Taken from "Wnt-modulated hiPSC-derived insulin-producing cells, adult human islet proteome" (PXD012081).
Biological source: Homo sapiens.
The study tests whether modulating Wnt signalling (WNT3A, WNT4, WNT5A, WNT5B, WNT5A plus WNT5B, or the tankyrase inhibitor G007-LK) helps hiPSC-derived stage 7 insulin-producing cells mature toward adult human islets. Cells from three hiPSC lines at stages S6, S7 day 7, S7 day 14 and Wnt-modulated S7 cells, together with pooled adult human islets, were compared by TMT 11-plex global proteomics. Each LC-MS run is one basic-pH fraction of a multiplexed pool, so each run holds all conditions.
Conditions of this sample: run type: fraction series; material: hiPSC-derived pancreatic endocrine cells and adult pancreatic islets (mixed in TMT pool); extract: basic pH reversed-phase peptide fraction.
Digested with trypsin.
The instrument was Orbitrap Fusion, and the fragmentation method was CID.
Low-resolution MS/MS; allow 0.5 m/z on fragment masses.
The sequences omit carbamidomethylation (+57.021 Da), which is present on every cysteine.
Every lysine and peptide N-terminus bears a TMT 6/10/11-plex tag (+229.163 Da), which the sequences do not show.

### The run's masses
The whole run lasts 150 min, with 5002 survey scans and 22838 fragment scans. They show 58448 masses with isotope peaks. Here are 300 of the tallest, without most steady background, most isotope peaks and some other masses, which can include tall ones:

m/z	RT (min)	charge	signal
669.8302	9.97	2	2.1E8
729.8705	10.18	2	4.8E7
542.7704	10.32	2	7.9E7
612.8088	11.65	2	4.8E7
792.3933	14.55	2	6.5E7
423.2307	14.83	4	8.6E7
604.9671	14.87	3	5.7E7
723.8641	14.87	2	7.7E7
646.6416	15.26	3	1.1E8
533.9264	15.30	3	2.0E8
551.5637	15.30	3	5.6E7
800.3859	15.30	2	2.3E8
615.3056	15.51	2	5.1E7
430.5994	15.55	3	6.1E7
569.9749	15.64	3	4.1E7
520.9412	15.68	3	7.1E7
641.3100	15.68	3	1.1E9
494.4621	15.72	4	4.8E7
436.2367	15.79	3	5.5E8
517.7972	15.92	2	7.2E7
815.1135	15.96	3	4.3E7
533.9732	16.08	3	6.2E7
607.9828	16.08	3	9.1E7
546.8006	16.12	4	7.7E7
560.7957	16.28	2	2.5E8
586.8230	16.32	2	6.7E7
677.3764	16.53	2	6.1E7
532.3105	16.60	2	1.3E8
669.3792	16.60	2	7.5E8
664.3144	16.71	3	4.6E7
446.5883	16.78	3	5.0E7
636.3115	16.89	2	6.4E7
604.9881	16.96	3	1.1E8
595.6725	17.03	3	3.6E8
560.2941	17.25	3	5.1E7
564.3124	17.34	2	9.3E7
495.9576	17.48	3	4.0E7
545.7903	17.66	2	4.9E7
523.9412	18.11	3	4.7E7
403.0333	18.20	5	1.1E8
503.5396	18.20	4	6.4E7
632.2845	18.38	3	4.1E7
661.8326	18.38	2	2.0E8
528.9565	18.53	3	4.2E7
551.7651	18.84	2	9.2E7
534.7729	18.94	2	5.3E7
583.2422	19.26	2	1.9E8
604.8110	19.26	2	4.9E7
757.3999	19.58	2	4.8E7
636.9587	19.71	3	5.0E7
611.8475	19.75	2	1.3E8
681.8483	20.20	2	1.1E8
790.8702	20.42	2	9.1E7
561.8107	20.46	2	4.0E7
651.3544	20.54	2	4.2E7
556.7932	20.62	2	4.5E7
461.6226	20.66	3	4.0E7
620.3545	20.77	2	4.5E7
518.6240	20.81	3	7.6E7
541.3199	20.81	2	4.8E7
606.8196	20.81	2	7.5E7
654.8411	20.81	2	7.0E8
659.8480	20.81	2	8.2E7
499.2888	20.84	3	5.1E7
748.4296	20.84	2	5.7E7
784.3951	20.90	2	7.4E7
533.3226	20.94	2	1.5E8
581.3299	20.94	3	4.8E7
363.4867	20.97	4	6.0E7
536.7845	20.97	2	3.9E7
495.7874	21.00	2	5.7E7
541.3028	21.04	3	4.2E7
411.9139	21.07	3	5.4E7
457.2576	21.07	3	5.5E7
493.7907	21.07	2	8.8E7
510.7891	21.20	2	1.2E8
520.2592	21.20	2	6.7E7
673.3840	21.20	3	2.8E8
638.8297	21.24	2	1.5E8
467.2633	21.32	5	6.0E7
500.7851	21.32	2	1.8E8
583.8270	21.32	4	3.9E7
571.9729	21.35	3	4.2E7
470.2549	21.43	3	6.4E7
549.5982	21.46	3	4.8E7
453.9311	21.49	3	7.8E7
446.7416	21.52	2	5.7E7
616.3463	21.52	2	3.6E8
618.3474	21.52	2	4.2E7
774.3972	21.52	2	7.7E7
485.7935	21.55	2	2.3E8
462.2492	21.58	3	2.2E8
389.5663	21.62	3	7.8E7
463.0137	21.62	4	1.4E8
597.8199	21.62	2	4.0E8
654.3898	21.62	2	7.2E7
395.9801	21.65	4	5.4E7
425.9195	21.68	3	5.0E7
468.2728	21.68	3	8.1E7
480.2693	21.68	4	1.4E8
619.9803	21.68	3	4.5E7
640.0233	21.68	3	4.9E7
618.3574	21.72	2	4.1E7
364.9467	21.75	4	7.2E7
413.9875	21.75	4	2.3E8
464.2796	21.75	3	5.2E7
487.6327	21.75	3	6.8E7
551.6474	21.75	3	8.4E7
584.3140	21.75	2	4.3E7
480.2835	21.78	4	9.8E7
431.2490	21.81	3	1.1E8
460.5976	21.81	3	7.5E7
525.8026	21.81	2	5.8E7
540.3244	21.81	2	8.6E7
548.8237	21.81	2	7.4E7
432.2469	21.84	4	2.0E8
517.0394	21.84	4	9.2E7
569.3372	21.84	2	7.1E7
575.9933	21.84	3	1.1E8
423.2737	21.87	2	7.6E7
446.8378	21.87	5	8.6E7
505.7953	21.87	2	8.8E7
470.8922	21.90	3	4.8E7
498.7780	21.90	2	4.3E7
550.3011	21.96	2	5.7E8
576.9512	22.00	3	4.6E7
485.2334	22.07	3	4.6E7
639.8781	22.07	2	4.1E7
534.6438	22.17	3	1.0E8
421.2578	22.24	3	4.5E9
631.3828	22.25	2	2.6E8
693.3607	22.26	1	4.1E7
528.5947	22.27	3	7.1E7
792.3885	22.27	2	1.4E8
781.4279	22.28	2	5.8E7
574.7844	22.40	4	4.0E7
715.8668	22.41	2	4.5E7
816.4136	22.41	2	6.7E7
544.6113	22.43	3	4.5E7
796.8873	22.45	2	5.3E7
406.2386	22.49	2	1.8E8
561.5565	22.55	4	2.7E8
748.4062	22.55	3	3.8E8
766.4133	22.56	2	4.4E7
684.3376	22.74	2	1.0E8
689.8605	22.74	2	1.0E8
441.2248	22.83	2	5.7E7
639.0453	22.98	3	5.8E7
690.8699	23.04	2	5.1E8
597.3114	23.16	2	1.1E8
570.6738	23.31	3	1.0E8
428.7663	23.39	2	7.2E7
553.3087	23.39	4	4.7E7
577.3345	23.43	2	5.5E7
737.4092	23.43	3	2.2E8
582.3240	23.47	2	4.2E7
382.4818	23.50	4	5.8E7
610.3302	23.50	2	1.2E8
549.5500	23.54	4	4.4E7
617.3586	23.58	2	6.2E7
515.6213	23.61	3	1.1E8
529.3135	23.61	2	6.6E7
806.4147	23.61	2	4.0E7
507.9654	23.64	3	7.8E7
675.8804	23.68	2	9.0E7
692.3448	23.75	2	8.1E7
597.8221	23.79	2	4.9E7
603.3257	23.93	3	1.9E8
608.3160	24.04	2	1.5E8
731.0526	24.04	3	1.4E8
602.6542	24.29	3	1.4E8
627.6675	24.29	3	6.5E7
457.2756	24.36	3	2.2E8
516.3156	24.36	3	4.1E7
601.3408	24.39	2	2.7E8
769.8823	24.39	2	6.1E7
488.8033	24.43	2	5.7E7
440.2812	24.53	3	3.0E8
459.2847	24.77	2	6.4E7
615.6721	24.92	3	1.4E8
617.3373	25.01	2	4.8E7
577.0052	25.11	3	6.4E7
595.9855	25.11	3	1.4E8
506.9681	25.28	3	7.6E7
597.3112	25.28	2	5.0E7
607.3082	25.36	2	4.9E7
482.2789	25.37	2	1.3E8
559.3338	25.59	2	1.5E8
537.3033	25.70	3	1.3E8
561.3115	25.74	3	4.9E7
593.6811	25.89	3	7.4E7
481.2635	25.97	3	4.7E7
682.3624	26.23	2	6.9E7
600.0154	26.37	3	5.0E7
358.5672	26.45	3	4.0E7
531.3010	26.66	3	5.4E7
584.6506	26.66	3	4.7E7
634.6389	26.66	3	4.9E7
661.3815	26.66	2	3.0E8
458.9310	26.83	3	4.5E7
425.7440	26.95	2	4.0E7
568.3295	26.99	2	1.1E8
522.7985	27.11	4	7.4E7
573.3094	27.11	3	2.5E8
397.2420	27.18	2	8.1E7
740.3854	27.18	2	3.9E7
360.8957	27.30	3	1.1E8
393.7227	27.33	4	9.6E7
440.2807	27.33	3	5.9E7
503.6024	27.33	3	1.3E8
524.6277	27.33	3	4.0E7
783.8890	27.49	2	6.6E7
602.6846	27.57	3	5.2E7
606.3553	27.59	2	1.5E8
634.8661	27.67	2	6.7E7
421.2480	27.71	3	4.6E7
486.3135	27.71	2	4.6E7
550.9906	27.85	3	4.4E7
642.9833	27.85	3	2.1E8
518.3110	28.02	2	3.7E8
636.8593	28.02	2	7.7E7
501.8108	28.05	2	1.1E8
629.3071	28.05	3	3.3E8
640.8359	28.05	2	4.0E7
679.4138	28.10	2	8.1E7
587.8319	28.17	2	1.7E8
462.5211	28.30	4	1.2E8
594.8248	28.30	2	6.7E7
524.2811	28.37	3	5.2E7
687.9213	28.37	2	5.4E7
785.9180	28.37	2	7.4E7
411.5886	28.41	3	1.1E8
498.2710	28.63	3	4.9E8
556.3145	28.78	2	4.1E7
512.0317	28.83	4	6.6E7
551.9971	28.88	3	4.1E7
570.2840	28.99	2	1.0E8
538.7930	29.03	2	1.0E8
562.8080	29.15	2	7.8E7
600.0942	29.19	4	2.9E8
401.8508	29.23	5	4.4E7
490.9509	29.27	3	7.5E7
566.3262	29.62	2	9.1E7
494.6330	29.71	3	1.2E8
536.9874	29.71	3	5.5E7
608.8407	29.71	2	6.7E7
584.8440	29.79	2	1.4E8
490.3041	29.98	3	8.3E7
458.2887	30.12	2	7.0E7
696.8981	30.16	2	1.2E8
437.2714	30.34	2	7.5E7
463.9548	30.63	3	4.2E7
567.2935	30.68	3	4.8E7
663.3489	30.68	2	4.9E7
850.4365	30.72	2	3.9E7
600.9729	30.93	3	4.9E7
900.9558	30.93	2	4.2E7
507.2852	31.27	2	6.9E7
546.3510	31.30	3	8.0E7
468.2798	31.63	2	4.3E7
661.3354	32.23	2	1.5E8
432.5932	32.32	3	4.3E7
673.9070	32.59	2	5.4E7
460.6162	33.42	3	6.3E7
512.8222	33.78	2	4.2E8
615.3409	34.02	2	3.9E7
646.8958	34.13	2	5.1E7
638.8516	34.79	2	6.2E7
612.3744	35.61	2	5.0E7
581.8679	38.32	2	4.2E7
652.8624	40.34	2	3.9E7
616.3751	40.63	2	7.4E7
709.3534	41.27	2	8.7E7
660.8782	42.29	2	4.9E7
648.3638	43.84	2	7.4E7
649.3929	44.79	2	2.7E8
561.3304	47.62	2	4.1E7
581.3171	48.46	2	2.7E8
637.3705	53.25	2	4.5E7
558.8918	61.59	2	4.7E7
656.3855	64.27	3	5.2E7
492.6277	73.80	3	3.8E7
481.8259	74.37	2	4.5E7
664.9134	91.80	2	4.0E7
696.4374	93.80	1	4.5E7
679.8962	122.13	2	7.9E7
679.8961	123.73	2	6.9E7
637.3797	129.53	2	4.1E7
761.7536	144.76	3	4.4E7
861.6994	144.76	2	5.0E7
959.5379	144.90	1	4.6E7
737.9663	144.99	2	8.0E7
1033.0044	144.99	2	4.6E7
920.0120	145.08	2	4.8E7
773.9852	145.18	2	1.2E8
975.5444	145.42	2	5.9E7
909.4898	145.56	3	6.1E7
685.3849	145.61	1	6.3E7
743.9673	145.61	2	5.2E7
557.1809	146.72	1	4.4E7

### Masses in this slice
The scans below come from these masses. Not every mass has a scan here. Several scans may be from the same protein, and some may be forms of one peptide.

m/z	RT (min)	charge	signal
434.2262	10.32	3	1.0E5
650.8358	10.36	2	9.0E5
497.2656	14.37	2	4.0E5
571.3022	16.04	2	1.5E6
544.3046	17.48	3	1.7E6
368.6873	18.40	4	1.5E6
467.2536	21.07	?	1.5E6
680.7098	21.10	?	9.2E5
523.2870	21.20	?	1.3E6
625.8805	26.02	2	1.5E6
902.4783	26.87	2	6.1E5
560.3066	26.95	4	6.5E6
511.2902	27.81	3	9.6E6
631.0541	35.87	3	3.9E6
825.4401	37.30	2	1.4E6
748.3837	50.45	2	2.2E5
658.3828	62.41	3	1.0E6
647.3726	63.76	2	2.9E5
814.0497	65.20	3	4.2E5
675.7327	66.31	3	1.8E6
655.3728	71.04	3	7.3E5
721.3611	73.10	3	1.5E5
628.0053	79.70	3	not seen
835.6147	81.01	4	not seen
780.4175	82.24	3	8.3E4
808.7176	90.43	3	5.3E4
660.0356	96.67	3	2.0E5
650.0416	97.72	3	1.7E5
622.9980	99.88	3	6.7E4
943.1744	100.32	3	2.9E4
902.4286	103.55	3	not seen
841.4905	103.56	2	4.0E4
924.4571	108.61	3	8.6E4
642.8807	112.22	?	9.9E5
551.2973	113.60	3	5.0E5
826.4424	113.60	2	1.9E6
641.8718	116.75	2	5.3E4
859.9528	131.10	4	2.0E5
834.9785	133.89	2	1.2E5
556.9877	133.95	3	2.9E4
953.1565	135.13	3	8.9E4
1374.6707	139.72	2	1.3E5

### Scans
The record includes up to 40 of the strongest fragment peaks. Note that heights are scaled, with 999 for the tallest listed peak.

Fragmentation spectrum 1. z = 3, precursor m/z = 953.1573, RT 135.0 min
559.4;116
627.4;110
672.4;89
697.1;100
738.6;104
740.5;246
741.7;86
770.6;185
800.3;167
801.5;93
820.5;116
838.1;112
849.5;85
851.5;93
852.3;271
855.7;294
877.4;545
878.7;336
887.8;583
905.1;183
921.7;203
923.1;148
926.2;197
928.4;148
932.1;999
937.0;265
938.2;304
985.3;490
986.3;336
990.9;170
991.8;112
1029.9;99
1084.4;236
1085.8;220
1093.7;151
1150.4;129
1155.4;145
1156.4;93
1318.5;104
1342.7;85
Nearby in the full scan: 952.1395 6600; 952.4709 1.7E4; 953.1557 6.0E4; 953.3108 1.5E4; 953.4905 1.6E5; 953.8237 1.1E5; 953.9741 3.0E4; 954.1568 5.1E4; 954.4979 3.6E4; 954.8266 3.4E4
Suggested sequence: VGQILHPEECM(ox)YAVGQGALGVEVR
Confidence in the match: almost certain, 99%
Peak labels: 559.4 y(5) | 627.4 b(4) | 672.4 y(6) | 740.5 b(5) | 800.3 y(8) | 801.5 y(8) isotope | 852.3 b(12)++ | 877.4 b(6) | 887.8 b(13)++ | 928.4 y(9) | 937.0 b(14)++ | 985.3 y(10) | 986.3 y(10) isotope | 990.9 y(18)++ | 1029.9 b(16)++ | 1084.4 y(11) or b(18)-H2O++ | 1093.7 b(18)++ | 1150.4 b(19)++ | 1155.4 y(12) | 1156.4 y(12) isotope | 1318.5 y(13)

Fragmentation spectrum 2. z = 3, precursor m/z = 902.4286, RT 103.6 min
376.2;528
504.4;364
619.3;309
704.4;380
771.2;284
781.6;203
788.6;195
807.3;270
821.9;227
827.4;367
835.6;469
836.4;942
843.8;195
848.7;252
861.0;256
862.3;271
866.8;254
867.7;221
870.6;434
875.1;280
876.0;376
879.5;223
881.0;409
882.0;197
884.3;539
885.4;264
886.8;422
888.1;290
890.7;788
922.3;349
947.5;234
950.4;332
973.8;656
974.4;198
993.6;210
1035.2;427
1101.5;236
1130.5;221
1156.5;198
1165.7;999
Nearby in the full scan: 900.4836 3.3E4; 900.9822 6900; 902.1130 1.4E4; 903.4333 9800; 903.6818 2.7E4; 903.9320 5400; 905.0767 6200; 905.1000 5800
Suggested sequence: LM(ox)TIMDSM(ox)NDQELDSTDGAK
Confidence in the match: about even, 45%
Competing matches: LM(ox)TIM(ox)DSMNDQELDSTDGAK [about even, 40%]
These differ only in where the modification sits.
Peak labels (first sequence): 376.2 y(1) | 504.4 y(3) | 619.3 y(4) | 704.4 b(4) or y(11)++ | 771.2 b(11)++ | 807.3 y(6) | 922.3 y(7) | 950.4 b(6) | 993.6 b(15)++ | 1035.2 y(8) or b(16)-H2O++ | 1101.5 b(17)++ | 1130.5 b(18)++ | 1156.5 b(19)-H2O++ or a(8) | 1165.7 b(19)++

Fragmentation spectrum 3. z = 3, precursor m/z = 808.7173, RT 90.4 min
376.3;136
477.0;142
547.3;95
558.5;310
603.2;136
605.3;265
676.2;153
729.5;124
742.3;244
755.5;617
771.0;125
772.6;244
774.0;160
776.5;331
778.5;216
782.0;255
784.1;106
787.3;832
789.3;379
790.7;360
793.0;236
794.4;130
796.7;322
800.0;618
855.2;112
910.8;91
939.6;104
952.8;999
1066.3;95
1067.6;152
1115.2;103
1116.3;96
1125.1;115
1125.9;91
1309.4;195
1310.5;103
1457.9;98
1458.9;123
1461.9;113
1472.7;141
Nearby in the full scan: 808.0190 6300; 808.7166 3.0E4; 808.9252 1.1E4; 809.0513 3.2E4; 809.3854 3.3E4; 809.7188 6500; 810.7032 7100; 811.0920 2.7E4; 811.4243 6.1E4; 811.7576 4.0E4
Suggested sequence: MADELYNQDYPIHSVEDR
Confidence in the match: almost certain, 99%
Peak labels: 477.0 y(8)++ or b(6)++ | 547.3 b(3) | 558.5 y(9)++ | 605.3 y(5) | 676.2 b(4) | 742.3 y(6) | 776.5 b(11)-H2O++ | 789.3 b(5) | 855.2 y(7) | 910.8 b(13)++ | 939.6 y(15)++ | 952.8 y(8) or b(6) | 1125.9 b(17)++ | 1309.4 b(9) | 1310.5 b(9) isotope | 1472.7 y(12) or b(10)

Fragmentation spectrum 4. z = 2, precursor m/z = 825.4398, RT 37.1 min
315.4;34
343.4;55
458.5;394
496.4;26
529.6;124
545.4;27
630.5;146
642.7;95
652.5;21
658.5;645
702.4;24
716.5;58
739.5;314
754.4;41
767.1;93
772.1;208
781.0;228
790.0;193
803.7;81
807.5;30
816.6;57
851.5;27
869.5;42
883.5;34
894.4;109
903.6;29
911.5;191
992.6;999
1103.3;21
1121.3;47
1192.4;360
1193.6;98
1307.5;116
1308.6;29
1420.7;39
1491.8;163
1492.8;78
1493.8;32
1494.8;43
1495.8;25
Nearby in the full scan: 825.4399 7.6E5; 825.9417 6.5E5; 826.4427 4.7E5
Suggested sequence: LDAEPRPPPTQEA
Confidence in the match: almost certain, 99%
Peak labels: 315.4 a(1) | 343.4 b(1) | 458.5 b(2) | 529.6 b(3) | 545.4 y(5) | 630.5 a(4) | 642.7 y(6) | 652.5 b(10)++ | 658.5 b(4) | 716.5 b(11)++ | 739.5 y(7) | 772.1 b(12)-H2O++ | 781.0 b(12)++ | 816.6 prec-H2O++ | 883.5 a(6) | 894.4 b(6)-NH3 | 911.5 b(6) | 992.6 y(9) | 1192.4 y(11) | 1193.6 y(11) isotope | 1307.5 y(12) | 1308.6 y(12) isotope

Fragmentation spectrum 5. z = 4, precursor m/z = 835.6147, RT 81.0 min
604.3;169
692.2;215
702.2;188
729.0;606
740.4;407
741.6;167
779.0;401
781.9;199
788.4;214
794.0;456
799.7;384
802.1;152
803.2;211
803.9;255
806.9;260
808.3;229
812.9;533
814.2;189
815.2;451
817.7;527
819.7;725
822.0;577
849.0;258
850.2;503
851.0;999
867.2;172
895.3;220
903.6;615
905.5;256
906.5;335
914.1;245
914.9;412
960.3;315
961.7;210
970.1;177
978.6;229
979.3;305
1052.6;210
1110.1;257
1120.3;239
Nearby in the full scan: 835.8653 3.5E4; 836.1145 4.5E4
Suggested sequence: FFTDYGCDM(ox)EQGSVCTYHPGAVHCVR isolated at M+1
Confidence in the match: almost certain, 98%
Peak labels: 702.2 y(18)+++ | 740.4 b(4) | 822.0 y(14)++ | 850.2 y(15)++ | 867.2 y(22)+++ | 895.3 y(8) | 903.6 b(5) | 905.5 y(23)+++ or y(16)-H2O++ | 914.9 y(16)++ | 960.3 b(6) | 970.1 y(17)-H2O++ | 979.3 y(17)++ | 1052.6 y(18)++ | 1110.1 y(19)++ | 1120.3 b(7)

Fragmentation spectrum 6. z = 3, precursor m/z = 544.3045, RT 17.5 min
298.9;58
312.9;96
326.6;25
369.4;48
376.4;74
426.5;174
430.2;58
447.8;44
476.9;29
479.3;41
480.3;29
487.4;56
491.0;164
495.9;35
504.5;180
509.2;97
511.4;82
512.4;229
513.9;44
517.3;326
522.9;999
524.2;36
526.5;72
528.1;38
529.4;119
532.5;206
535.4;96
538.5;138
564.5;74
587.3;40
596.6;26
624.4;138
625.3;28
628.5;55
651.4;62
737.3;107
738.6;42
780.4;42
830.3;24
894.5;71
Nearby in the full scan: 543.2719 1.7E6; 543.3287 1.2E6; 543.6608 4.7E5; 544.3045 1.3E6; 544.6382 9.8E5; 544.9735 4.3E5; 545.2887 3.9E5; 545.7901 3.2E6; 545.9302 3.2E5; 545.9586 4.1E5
Suggested sequence: VASHINEM(ox)QK
Confidence in the match: almost certain, 99%
Peak labels: 312.9 b(4)++ | 369.4 b(5)++ | 426.5 b(6)++ | 447.8 y(5)++ | 491.0 b(7)++ | 504.5 y(6)++ or y(2) | 538.5 prec-H2O+++ | 624.4 b(4) | 625.3 b(4) isotope | 628.5 b(9)++ | 651.4 y(3) | 737.3 b(5) | 780.4 y(4) | 894.5 y(5)

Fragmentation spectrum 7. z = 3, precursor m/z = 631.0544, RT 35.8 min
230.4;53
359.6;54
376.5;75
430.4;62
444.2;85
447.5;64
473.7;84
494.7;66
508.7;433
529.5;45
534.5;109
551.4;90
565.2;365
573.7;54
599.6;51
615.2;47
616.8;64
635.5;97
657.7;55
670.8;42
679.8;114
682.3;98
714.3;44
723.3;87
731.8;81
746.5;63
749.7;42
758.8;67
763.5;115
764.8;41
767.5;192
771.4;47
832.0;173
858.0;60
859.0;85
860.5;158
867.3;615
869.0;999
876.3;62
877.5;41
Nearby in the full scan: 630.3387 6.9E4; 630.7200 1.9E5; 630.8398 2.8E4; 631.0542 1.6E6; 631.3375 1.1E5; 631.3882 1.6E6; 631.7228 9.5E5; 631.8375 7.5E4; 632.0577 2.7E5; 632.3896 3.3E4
Suggested sequence: EAVKEIQTSAK
Confidence in the match: almost certain, 99%
Peak labels: 376.5 y(1) | 444.2 b(4)++ | 447.5 y(2) | 508.7 b(5)++ | 529.5 b(3) | 534.5 y(3) | 565.2 b(6)++ | 635.5 y(4) | 679.8 b(8)++ | 682.3 y(8)++ | 723.3 b(9)++ | 731.8 y(9)++ | 763.5 y(5)

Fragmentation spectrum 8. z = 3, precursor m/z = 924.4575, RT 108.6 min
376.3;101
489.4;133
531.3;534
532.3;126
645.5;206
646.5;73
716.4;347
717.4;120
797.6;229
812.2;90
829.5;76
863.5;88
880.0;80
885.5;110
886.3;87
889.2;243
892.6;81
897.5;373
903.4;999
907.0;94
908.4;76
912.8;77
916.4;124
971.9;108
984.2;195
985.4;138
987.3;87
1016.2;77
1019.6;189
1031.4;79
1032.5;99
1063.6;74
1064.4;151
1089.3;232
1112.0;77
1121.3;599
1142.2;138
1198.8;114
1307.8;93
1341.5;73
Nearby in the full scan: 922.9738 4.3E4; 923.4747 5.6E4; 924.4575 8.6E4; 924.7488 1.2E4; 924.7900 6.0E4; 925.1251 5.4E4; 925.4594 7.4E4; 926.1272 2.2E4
Suggested sequence: GEDPLAGDQNDHDM(ox)DSIAGVLK
Confidence in the match: almost certain, 99%
Peak labels: 376.3 y(1) | 489.4 y(2) | 531.3 b(3) | 532.3 b(3) isotope | 645.5 y(4) | 646.5 y(4) isotope | 716.4 y(5) or y(11)++ | 797.6 b(13)++ | 829.5 y(6) | 885.5 y(14)-H2O++ | 971.9 b(16)++ | 1016.2 y(17)++ | 1019.6 b(17)-H2O++ | 1063.6 y(18)-H2O++ | 1112.0 y(19)-H2O++ | 1121.3 y(19)++ | 1142.2 b(20)++ | 1198.8 b(21)++ | 1341.5 b(11)

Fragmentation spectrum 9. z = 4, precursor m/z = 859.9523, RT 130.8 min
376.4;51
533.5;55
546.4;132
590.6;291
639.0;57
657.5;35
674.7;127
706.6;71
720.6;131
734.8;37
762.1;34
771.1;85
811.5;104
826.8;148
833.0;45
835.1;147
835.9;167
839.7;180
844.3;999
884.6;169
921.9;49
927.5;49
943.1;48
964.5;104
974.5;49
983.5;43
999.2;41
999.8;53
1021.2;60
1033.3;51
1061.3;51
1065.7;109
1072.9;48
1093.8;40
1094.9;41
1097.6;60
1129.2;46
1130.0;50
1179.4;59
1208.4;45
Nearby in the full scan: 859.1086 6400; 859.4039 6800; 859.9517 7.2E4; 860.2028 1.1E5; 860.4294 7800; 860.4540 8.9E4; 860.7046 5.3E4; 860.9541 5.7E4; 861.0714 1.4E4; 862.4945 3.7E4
Suggested sequence: FKPAYNPYTEPSM(ox)EVFSYHQGLK
Confidence in the match: almost certain, 99%
Peak labels: 376.4 y(1) | 533.5 b(5)++ | 546.4 y(3) | 590.6 b(6)++ | 639.0 b(7)++ | 657.5 y(4)-NH3 | 674.7 y(4) | 706.6 a(2) | 720.6 b(8)++ | 771.1 b(9)++ | 811.5 y(5) | 835.9 y(12)++ or b(10)++ | 884.6 y(13)++ or b(4)-H2O | 927.5 b(12)++ | 964.5 b(20)+++ | 974.5 y(6) | 999.8 y(15)++ | 1065.7 b(5) or b(14)++

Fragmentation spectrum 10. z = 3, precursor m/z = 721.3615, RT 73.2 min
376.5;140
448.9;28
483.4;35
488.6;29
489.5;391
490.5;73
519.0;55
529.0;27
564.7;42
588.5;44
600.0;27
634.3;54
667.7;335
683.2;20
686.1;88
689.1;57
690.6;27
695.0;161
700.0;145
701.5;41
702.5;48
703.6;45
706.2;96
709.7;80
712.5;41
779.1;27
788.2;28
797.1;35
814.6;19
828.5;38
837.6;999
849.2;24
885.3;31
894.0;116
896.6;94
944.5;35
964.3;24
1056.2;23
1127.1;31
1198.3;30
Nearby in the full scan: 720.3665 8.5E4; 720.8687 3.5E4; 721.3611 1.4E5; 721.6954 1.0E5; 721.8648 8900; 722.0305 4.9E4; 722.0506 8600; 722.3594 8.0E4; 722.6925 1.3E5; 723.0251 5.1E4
Suggested sequence: M(ox)EYQVCAADM(ox)NVLK
Confidence in the match: almost certain, 99%
Peak labels: 376.5 y(1) | 489.5 y(2) | 490.5 y(2) isotope | 588.5 y(3) | 600.0 b(8)++ | 634.3 y(9)++ | 702.5 y(4) | 788.2 b(11)++ | 837.6 b(12)++ | 896.6 b(5)

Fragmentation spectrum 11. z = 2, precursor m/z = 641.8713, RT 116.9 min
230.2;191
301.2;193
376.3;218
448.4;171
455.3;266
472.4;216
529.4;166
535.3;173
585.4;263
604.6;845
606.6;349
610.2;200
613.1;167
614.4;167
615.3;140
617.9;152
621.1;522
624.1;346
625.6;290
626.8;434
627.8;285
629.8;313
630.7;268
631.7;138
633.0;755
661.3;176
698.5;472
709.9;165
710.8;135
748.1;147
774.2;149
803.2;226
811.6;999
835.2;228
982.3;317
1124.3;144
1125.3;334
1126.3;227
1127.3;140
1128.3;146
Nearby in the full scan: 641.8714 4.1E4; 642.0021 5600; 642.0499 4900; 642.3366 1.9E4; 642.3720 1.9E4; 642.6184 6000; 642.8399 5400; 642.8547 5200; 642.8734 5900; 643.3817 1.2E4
Suggested sequence: AFSYLPSLR
Confidence in the match: almost certain, 99%
Peak labels: 301.2 b(1) | 448.4 b(2) | 455.3 y(4)-NH3 | 472.4 y(4) | 535.3 b(3) | 585.4 y(5) | 633.0 prec-H2O++ | 698.5 b(4) | 811.6 b(5) | 835.2 y(7) | 982.3 y(8)

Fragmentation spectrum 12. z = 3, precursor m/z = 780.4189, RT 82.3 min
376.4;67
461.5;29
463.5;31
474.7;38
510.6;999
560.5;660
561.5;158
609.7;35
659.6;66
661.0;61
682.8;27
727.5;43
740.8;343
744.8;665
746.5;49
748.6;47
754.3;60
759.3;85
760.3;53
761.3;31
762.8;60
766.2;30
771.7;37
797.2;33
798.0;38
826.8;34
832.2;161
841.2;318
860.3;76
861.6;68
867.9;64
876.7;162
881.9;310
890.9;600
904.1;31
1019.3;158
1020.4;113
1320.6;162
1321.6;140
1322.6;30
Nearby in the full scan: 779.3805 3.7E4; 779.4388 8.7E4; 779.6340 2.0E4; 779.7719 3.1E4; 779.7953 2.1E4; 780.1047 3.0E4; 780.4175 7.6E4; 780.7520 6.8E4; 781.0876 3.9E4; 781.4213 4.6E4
Suggested sequence: RAFNSVDPTFDNSVPSK
Confidence in the match: almost certain, 99%
Peak labels: 376.4 y(1) | 463.5 y(2) | 510.6 b(7)++ | 560.5 y(3) | 561.5 y(3) isotope | 609.7 b(9)++ | 659.6 y(4) | 661.0 y(10)++ | 682.8 b(10)++ | 740.8 b(11)++ | 746.5 y(5) | 759.3 y(12)-H2O++ or y(12)-NH3++ | 832.2 b(13)-H2O++ | 841.2 b(13)++ | 876.7 a(6) | 881.9 b(14)-H2O++ or b(14)-NH3++ | 890.9 b(14)++ | 1019.3 b(7) | 1020.4 b(7) isotope | 1320.6 y(10) | 1321.6 y(10) isotope

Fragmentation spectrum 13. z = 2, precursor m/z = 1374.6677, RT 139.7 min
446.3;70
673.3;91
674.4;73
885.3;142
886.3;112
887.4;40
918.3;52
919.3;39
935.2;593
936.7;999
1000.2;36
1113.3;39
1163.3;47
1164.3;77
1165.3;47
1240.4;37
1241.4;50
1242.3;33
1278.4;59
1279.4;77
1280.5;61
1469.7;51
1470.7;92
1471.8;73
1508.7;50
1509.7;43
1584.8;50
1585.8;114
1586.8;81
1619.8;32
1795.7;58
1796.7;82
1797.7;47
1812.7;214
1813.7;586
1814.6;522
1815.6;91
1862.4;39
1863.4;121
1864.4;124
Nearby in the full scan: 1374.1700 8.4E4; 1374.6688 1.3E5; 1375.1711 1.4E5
Suggested sequence: TDLNPDNLQGGDDLDPN(deam)YVLSSR
Confidence in the match: about even, 55%
Competing matches: TDLNPDN(deam)LQGGDDLDPNYVLSSR [less likely, 10%]
These differ only in where the modification sits.
Peak labels (first sequence): 446.3 b(2) | 673.3 b(4) | 885.3 b(6) | 918.3 y(8)-H2O | 936.7 y(8) | 1164.3 y(10) | 1165.3 y(10) isotope | 1240.4 b(9) | 1469.7 b(12) | 1508.7 y(14) | 1509.7 y(14) isotope | 1584.8 b(13) | 1619.8 y(15)-NH3 | 1795.7 b(15)-NH3 | 1812.7 b(15) | 1863.4 y(17) | 1864.4 y(17) isotope

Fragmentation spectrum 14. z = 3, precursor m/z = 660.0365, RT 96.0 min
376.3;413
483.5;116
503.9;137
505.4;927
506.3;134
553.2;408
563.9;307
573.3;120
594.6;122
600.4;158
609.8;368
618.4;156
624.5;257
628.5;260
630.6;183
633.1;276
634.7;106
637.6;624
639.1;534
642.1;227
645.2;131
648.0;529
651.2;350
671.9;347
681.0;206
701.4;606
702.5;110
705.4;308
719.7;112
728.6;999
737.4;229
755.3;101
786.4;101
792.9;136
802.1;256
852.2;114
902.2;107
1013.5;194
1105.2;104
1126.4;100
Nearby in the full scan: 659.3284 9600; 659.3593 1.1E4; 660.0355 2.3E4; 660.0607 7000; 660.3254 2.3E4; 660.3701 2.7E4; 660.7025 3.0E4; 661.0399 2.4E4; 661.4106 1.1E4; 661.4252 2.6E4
Suggested sequence: EQLTPSQIM(ox)SLEK
Confidence in the match: almost certain, 99%
Peak labels: 376.3 y(1) | 483.5 y(6)++ | 505.4 y(2) | 506.3 y(2) isotope | 563.9 b(8)++ | 600.4 b(3) or y(3)-H2O | 618.4 y(3) | 628.5 b(9)-H2O++ | 630.6 y(9)-H2O++ | 637.6 b(9)++ | 639.1 y(9)++ | 671.9 b(10)-H2O++ | 681.0 b(10)++ or y(10)-H2O++ | 701.4 b(4) | 702.5 b(4) isotope | 705.4 y(4) | 728.6 b(11)-H2O++ | 737.4 b(11)++ or y(11)-H2O++ | 792.9 b(12)-H2O++ | 802.1 b(12)++ | 1013.5 b(7)

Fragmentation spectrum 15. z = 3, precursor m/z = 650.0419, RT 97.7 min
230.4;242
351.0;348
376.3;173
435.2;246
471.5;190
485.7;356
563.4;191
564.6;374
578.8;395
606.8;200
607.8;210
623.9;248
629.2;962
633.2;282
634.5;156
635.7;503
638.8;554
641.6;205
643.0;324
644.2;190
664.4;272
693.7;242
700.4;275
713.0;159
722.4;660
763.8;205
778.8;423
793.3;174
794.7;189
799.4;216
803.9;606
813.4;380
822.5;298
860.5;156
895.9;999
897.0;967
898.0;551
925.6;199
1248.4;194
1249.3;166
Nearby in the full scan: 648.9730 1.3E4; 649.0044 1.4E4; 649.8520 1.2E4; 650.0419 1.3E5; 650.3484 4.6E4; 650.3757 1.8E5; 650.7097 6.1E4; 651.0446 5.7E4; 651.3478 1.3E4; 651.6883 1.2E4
Suggested sequence: IKPATWETGISMR
Confidence in the match: almost certain, 99%
Peak labels: 351.0 b(2)++ | 435.2 b(4)++ | 485.7 b(5)++ | 563.4 y(5) | 578.8 b(6)++ | 643.0 b(7)++ | 664.4 y(6) | 693.7 b(8)++ | 700.4 b(2) | 713.0 b(9)-H2O++ | 722.4 b(9)++ | 778.8 b(10)++ | 793.3 y(7) | 1248.4 y(11) | 1249.3 y(11) isotope

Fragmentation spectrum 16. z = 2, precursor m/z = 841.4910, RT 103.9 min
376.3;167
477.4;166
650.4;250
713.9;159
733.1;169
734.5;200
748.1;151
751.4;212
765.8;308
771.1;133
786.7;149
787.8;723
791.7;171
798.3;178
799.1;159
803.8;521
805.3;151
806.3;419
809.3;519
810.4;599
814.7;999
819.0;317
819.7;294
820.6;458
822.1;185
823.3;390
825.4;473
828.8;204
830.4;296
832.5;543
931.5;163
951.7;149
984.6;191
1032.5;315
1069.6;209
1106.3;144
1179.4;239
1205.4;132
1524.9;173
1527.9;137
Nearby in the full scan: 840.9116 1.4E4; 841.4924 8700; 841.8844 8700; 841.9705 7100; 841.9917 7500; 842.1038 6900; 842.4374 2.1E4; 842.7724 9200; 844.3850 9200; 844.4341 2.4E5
Suggested sequence: CLFTVQQVTK
Confidence in the match: almost certain, 99%
Peak labels: 376.3 y(1) | 477.4 y(2) | 650.4 b(3) | 751.4 b(4) | 931.5 y(6) | 1032.5 y(7) | 1205.4 b(8)

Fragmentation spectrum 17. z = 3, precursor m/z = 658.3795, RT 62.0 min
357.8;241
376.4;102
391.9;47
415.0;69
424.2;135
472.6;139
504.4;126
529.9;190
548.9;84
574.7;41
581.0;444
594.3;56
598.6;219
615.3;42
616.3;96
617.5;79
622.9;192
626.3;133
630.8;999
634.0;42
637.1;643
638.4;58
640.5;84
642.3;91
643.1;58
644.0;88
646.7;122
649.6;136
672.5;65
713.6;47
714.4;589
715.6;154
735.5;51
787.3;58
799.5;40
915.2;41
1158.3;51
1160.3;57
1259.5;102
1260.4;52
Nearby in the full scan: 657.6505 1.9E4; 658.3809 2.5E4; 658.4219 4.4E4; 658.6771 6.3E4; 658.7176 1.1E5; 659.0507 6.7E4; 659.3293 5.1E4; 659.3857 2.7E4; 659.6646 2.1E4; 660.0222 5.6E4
Suggested sequence: RVM(ox)VDANEVPIQK
Confidence in the match: almost certain, 99%
Peak labels: 376.4 y(1) | 424.2 b(5)++ | 504.4 y(2) | 581.0 b(8)++ | 615.3 b(3)-NH3 | 630.8 b(9)++ | 713.6 b(4)-H2O | 714.4 y(4) | 715.6 y(4) isotope | 735.5 b(11)++ | 799.5 b(12)++ | 1259.5 b(9) | 1260.4 b(9) isotope

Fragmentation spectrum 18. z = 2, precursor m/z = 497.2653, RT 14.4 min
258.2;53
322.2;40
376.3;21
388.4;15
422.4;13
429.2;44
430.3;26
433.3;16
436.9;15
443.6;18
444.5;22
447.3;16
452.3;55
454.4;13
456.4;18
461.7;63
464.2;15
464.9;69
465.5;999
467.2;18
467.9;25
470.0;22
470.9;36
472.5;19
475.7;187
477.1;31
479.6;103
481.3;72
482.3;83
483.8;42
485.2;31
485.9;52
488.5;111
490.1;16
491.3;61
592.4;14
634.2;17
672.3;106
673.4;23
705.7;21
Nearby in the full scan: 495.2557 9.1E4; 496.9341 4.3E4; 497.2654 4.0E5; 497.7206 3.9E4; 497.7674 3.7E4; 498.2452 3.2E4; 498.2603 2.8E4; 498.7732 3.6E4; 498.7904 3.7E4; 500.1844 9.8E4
Suggested sequence: unassigned

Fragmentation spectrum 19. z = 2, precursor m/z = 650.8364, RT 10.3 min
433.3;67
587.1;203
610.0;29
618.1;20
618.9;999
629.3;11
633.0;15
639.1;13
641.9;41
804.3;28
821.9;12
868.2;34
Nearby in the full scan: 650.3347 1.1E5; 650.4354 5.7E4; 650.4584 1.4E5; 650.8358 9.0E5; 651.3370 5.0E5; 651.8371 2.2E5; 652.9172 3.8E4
Suggested sequence: TM(ox)GM(ox)ADGK
Confidence in the match: highly likely, 90%
Peak labels: 433.3 y(2) | 618.9 y(4) | 641.9 prec-H2O++ | 868.2 b(6)

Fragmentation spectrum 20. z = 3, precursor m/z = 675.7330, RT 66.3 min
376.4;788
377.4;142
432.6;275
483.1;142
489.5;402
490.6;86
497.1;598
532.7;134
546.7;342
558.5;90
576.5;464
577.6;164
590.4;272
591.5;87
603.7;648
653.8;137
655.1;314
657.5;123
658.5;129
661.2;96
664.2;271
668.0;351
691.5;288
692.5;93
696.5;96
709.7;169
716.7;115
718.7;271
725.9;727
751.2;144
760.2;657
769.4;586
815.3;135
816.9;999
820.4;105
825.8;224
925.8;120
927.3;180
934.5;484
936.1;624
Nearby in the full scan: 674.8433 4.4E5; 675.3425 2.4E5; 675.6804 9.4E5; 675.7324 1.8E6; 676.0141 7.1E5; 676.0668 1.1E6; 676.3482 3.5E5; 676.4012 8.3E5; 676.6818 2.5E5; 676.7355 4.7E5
Suggested sequence: KFEEVNETTLK
Confidence in the match: almost certain, 99%
Peak labels: 376.4 y(1) | 377.4 y(1) isotope | 432.6 b(3)++ | 489.5 y(2) | 490.6 y(2) isotope | 497.1 b(4)++ | 546.7 b(5)++ | 590.4 y(3) | 591.5 y(3) isotope | 603.7 b(6)++ | 668.0 b(7)++ | 691.5 y(4) | 692.5 y(4) isotope | 718.7 b(8)++ | 769.4 b(9)++ | 820.4 y(5) | 825.8 b(10)++ | 934.5 y(6)

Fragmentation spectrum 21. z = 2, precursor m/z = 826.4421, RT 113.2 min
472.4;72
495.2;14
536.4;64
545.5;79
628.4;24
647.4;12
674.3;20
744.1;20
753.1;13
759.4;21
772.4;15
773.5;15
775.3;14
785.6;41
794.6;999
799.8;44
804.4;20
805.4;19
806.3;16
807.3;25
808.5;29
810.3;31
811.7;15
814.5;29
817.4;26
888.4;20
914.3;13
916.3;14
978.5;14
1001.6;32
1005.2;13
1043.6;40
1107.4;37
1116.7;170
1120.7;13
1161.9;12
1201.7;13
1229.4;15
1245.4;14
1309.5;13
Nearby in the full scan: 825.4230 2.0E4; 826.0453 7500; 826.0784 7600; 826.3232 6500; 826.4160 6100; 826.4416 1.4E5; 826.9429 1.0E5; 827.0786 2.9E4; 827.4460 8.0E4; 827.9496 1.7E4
Suggested sequence: LSDETLIDIM(ox)TR
Confidence in the match: almost certain, 99%
Peak labels: 536.4 y(4) | 817.4 prec-H2O++ | 1001.6 b(7) | 1107.4 y(9) | 1116.7 b(8)

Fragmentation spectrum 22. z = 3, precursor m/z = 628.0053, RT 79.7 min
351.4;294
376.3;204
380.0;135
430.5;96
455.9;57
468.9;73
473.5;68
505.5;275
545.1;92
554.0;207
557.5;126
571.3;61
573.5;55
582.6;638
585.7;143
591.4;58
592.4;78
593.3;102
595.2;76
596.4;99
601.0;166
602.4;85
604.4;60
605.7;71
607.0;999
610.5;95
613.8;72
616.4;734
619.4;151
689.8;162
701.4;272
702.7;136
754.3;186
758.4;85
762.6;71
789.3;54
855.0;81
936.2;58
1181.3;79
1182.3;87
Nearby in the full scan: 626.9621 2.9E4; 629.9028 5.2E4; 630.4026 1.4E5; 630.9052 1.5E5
Suggested sequence: M(ox)VPSEFSTGPVEK
Confidence in the match: almost certain, 99%
Peak labels: 351.4 y(4)++ | 376.3 y(1) | 380.0 y(5)++ | 430.5 y(6)++ | 468.9 b(6)++ | 505.5 y(2) | 554.0 b(8)-H2O++ | 573.5 b(3) | 582.6 b(9)-H2O++ | 591.4 b(9)++ | 604.4 y(3) | 689.8 b(11)++ | 701.4 y(4) | 754.3 b(12)++ | 758.4 y(5) | 789.3 b(5)

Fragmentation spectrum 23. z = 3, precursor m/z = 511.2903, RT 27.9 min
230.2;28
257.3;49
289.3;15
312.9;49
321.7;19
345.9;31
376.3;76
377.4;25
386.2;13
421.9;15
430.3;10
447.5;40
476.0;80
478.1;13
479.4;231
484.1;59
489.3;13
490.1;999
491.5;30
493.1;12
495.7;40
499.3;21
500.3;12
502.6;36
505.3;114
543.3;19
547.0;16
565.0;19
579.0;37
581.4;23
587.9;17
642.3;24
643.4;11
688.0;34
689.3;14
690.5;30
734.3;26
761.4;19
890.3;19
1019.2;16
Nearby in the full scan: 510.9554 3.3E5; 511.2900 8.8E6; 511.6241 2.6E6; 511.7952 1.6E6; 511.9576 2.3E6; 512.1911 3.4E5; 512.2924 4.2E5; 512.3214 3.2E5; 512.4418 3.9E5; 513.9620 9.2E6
Suggested sequence: VTLM(ox)AEEHK
Confidence in the match: almost certain, 99%
Peak labels: 257.3 y(2)++ | 345.9 b(4)++ | 376.3 y(1) | 377.4 y(1) isotope | 430.3 b(2) | 495.7 y(6)++ | 505.3 prec-H2O+++ | 579.0 b(8)++ | 642.3 y(3) | 643.4 y(3) isotope | 690.5 b(4) | 761.4 b(5)

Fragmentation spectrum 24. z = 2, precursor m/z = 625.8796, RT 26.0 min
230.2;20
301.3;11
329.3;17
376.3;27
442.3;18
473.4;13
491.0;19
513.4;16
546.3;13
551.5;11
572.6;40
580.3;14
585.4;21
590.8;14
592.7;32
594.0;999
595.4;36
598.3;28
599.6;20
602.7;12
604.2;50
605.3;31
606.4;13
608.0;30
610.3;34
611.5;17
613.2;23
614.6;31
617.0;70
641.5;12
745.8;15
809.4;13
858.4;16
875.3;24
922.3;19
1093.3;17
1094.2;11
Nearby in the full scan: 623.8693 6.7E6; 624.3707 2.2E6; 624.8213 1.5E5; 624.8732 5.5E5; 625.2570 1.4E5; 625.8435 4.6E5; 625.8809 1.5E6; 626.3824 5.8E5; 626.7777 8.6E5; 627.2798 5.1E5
Suggested sequence: VLAQM(ox)SK
Confidence in the match: highly likely, 90%
Peak labels: 376.3 y(1) | 610.3 y(3) | 617.0 prec-H2O++ | 875.3 b(6)

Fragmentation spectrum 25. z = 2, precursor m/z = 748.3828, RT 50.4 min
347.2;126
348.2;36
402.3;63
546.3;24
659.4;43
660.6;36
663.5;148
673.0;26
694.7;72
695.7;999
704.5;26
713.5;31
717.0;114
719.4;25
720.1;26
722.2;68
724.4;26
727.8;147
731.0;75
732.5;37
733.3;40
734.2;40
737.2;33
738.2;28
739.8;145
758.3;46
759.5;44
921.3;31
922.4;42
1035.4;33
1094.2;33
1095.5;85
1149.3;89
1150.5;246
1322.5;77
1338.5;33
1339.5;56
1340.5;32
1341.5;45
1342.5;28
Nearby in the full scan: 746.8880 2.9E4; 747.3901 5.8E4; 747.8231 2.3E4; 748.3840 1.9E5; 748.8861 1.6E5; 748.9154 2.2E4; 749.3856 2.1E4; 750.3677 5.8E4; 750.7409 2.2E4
Suggested sequence: GDGSIVYLDGDR
Confidence in the match: highly likely, 90%
Peak labels: 347.2 y(3) | 402.3 b(2) | 546.3 b(4) | 659.4 b(5)

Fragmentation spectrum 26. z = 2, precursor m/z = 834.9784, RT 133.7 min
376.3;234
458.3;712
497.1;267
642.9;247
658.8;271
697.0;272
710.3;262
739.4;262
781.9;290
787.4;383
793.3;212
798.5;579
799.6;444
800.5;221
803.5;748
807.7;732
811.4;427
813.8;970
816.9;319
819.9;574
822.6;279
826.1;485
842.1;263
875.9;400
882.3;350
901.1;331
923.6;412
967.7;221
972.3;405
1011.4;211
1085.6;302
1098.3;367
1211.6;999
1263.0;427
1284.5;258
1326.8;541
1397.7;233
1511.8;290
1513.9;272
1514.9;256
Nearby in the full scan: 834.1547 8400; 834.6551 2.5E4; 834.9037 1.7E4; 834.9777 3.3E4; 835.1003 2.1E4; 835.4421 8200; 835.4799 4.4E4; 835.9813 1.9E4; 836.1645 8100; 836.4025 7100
Suggested sequence: LDLSENAIQAIPR
Confidence in the match: almost certain, 99%
Peak labels: 458.3 b(2) | 787.4 b(5) | 826.1 prec-H2O++ | 882.3 y(8) | 972.3 b(7) | 1011.4 y(9) | 1085.6 b(8) | 1098.3 y(10) | 1211.6 y(11) | 1284.5 b(10) | 1326.8 y(12) | 1397.7 b(11)

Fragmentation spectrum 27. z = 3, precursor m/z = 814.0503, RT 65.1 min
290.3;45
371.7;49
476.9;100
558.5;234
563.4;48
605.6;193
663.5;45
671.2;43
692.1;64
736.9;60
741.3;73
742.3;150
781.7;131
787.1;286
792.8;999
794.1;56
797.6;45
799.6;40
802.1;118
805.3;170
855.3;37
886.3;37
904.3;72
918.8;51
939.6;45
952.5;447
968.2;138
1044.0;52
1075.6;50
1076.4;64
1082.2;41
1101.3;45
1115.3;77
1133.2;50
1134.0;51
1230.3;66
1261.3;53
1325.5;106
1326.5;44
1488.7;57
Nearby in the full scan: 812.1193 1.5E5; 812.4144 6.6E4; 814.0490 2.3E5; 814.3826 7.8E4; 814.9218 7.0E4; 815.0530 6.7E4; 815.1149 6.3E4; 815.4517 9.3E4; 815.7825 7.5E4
Relative to scan 3, the neutral mass is about 16.00 Da heavier. Shared peaks include scan 3's y(6), y(7), y(9)++ and y(15)++. Moved by the same mass: that scan's b(3) to 563.4, b(4) to 692.1, b(5) to 805.3, b(9) to 1325.5.
Suggested sequence: M(ox)ADELYNQDYPIHSVEDR
Confidence in the match: almost certain, 99%
Peak labels: 290.3 y(2) | 371.7 y(6)++ | 476.9 y(8)++ | 558.5 y(9)++ | 563.4 b(3) | 663.5 b(9)++ | 692.1 b(4) | 736.9 y(12)++ | 742.3 y(6) | 805.3 b(5) | 855.3 y(7) | 939.6 y(15)++ | 952.5 y(8) | 968.2 b(6) | 1115.3 y(9) | 1230.3 y(10) | 1325.5 b(9) | 1326.5 b(9) isotope | 1488.7 b(10)

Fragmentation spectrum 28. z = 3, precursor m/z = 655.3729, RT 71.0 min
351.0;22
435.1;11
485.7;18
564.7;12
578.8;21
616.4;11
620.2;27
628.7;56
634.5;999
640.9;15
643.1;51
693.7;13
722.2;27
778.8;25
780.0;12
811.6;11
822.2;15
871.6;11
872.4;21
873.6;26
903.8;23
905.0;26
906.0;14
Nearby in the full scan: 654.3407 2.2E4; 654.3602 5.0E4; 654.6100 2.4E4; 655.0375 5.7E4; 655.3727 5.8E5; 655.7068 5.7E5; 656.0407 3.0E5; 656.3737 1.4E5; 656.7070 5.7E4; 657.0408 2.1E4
Compared with scan 15, the neutral mass is about 15.99 Da heavier. Recurring here: that scan's b(2)++, b(7)++, b(9)++ and b(10)++.
Suggested sequence: IKPATWETGISM(ox)R
Confidence in the match: almost certain, 99%
Peak labels: 351.0 b(2)++ | 643.1 b(7)++ | 722.2 b(9)++ | 778.8 b(10)++

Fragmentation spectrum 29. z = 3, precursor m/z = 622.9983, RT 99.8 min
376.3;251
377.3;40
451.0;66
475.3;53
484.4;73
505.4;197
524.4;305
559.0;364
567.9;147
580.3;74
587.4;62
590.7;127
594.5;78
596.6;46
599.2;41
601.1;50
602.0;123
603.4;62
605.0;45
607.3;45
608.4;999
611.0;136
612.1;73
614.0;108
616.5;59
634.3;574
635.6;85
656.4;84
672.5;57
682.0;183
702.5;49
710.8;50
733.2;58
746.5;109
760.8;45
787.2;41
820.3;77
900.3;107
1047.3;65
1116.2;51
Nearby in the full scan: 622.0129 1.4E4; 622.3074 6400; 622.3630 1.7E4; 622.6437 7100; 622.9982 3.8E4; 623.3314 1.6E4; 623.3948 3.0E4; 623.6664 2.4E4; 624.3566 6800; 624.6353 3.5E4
Suggested sequence: ELAEDIM(ox)SVEEK
Confidence in the match: almost certain, 99%
Peak labels: 376.3 y(1) | 377.3 y(1) isotope | 451.0 b(6)++ | 475.3 y(6)-H2O++ | 484.4 y(6)++ | 505.4 y(2) | 524.4 b(7)++ | 559.0 b(8)-H2O++ | 567.9 b(8)++ | 608.4 b(9)-H2O++ | 634.3 y(3) | 672.5 b(4) | 682.0 b(10)++ | 733.2 y(4) | 746.5 b(11)++ | 787.2 b(5) | 820.3 y(5) | 900.3 b(6)

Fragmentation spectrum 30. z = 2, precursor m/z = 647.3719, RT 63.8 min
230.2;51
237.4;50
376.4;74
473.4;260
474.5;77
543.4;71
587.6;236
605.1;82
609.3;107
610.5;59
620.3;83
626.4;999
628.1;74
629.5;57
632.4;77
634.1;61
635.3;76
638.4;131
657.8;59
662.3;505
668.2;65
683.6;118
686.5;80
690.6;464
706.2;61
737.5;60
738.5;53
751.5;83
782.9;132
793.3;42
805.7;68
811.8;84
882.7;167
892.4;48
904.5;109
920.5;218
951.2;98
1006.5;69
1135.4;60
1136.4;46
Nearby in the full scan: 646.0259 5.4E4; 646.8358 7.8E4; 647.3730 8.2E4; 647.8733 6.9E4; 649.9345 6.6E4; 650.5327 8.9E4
Suggested sequence: LAEYSVNIR
Confidence in the match: highly likely, 90%
Peak labels: 376.4 y(6)++ | 543.4 b(3) | 638.4 prec-H2O++ | 751.5 y(6) | 793.3 b(5) | 892.4 b(6) | 951.2 y(8) | 1006.5 b(7)

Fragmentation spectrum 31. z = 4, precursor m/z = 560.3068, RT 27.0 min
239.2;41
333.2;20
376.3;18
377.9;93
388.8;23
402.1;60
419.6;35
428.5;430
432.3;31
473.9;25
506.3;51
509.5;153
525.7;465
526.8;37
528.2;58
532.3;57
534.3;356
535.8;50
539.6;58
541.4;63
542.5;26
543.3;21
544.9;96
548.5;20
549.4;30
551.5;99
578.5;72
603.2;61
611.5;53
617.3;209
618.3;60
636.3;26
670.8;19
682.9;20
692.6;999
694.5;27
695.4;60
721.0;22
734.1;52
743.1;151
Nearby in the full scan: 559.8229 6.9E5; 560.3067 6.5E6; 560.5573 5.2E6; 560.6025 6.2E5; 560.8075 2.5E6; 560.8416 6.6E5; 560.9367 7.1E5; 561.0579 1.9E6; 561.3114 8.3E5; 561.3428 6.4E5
Suggested sequence: FEPGKPPGDTHGQVGTR
Confidence in the match: almost certain, 99%
Peak labels: 333.2 y(3) | 377.9 y(7)++ | 428.5 y(8)++ | 432.3 y(4) | 506.3 b(2) | 509.5 b(5)++ | 611.5 y(12)++ | 617.3 y(6) | 618.3 y(6) isotope | 692.6 b(9)++ | 743.1 b(10)++

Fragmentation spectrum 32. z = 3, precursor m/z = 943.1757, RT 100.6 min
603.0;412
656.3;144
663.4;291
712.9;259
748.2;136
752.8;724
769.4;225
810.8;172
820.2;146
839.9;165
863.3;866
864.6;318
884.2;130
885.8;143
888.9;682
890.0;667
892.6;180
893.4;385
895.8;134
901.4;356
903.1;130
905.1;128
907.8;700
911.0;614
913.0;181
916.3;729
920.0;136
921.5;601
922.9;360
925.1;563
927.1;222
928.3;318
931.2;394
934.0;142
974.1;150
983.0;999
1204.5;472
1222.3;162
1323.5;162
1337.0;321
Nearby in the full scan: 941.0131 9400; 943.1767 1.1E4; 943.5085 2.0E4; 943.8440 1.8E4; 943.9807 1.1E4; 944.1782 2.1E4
Suggested sequence: AFNSVDPTFDNSVPSKSEAK
Confidence in the match: highly likely, 90%
Peak labels: 603.0 y(7)++ | 663.4 y(4) | 748.2 b(5) | 752.8 y(10)++ | 810.8 y(11)++ | 863.3 b(6) | 884.2 y(12)++ | 974.1 y(14)-H2O++ | 983.0 y(14)++ | 1204.5 y(7) | 1323.5 b(10)

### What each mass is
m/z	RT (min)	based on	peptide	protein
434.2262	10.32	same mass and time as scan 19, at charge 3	TM(ox)GM(ox)ADGK	VCPIP1
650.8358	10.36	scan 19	TM(ox)GM(ox)ADGK	VCPIP1
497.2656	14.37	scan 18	not assigned	-
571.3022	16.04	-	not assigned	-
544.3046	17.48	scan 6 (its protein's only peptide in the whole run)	VASHINEM(ox)QK	TIAM1 (or a close relative) (rests on one peptide)
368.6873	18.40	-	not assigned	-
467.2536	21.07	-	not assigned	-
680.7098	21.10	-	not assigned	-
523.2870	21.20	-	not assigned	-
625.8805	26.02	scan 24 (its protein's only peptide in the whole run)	VLAQM(ox)SK	TMEM94 (rests on one peptide)
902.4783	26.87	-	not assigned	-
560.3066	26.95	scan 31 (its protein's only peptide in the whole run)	FEPGKPPGDTHGQVGTR	ACVR2B (rests on one peptide)
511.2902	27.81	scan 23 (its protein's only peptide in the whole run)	VTLM(ox)AEEHK	PTPRZ1 (rests on one peptide)
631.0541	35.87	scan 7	EAVKEIQTSAK	CKAP4
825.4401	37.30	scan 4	LDAEPRPPPTQEA	FARSA
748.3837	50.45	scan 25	GDGSIVYLDGDR	VCPIP1
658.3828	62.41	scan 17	RVM(ox)VDANEVPIQK	GATM
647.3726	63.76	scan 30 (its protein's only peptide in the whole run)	LAEYSVNIR	SERAC1 (rests on one peptide)
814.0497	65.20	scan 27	M(ox)ADELYNQDYPIHSVEDR	GATM
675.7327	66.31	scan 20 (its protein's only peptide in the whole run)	KFEEVNETTLK	P2RX3 (rests on one peptide)
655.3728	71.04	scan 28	IKPATWETGISM(ox)R	NRP1
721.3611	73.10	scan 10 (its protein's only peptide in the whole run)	M(ox)EYQVCAADM(ox)NVLK	THNSL1 (rests on one peptide)
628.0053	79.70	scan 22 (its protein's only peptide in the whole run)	M(ox)VPSEFSTGPVEK	INO80C (rests on one peptide)
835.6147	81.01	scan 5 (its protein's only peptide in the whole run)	FFTDYGCDM(ox)EQGSVCTYHPGAVHCVR isolated at M+1	SUSD2 (rests on one peptide)
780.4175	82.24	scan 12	RAFNSVDPTFDNSVPSK	DNAJC2
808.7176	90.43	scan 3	MADELYNQDYPIHSVEDR	GATM
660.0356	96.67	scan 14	EQLTPSQIM(ox)SLEK	TFAM
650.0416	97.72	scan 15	IKPATWETGISMR	NRP1
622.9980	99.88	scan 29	ELAEDIM(ox)SVEEK	TTC19
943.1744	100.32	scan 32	AFNSVDPTFDNSVPSKSEAK	DNAJC2
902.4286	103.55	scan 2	LM(ox)TIMDSM(ox)NDQELDSTDGAK (site uncertain)	SRP54
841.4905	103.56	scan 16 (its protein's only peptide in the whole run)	CLFTVQQVTK	MTERF4 (rests on one peptide)
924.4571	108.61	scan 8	GEDPLAGDQNDHDM(ox)DSIAGVLK	SRGAP2
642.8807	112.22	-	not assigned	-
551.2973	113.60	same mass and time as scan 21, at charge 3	LSDETLIDIM(ox)TR	HK1
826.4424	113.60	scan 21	LSDETLIDIM(ox)TR	HK1
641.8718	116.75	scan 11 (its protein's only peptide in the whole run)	AFSYLPSLR	ZNF136 (rests on one peptide)
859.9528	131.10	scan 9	FKPAYNPYTEPSM(ox)EVFSYHQGLK	FARSA
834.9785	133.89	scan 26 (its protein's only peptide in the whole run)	LDLSENAIQAIPR	SLIT1 (rests on one peptide)
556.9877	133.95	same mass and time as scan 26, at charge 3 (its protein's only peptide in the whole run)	LDLSENAIQAIPR	SLIT1 (rests on one peptide)
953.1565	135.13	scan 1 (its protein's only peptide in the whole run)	VGQILHPEECM(ox)YAVGQGALGVEVR	HMBS (rests on one peptide)
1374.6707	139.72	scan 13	TDLNPDNLQGGDDLDPN(deam)YVLSSR (uncertain)	CKB, if the peptide is right

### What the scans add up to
- Scans 3, 17 and 27: 2 peptides of Glycine amidinotransferase, mitochondrial (GATM, P50440). These scans cover residues 218-235 and 369-381 of its 423 residues.
- Scans 4 and 9: 2 peptides of Phenylalanine--tRNA ligase alpha subunit (FARSA, Q9Y285). These scans cover residues 405-427 and 495-507 of its 508 residues.
- Scans 12 and 32: 2 peptides of DnaJ homolog subfamily C member 2 (DNAJC2, Q99543). These scans cover residues 155-175 of its 621 residues.
- Scans 19 and 25: 2 peptides of Deubiquitinating protein VCPIP1 (VCPIP1, Q96JH7). These scans cover residues 551-562 and 931-938 of its 1222 residues.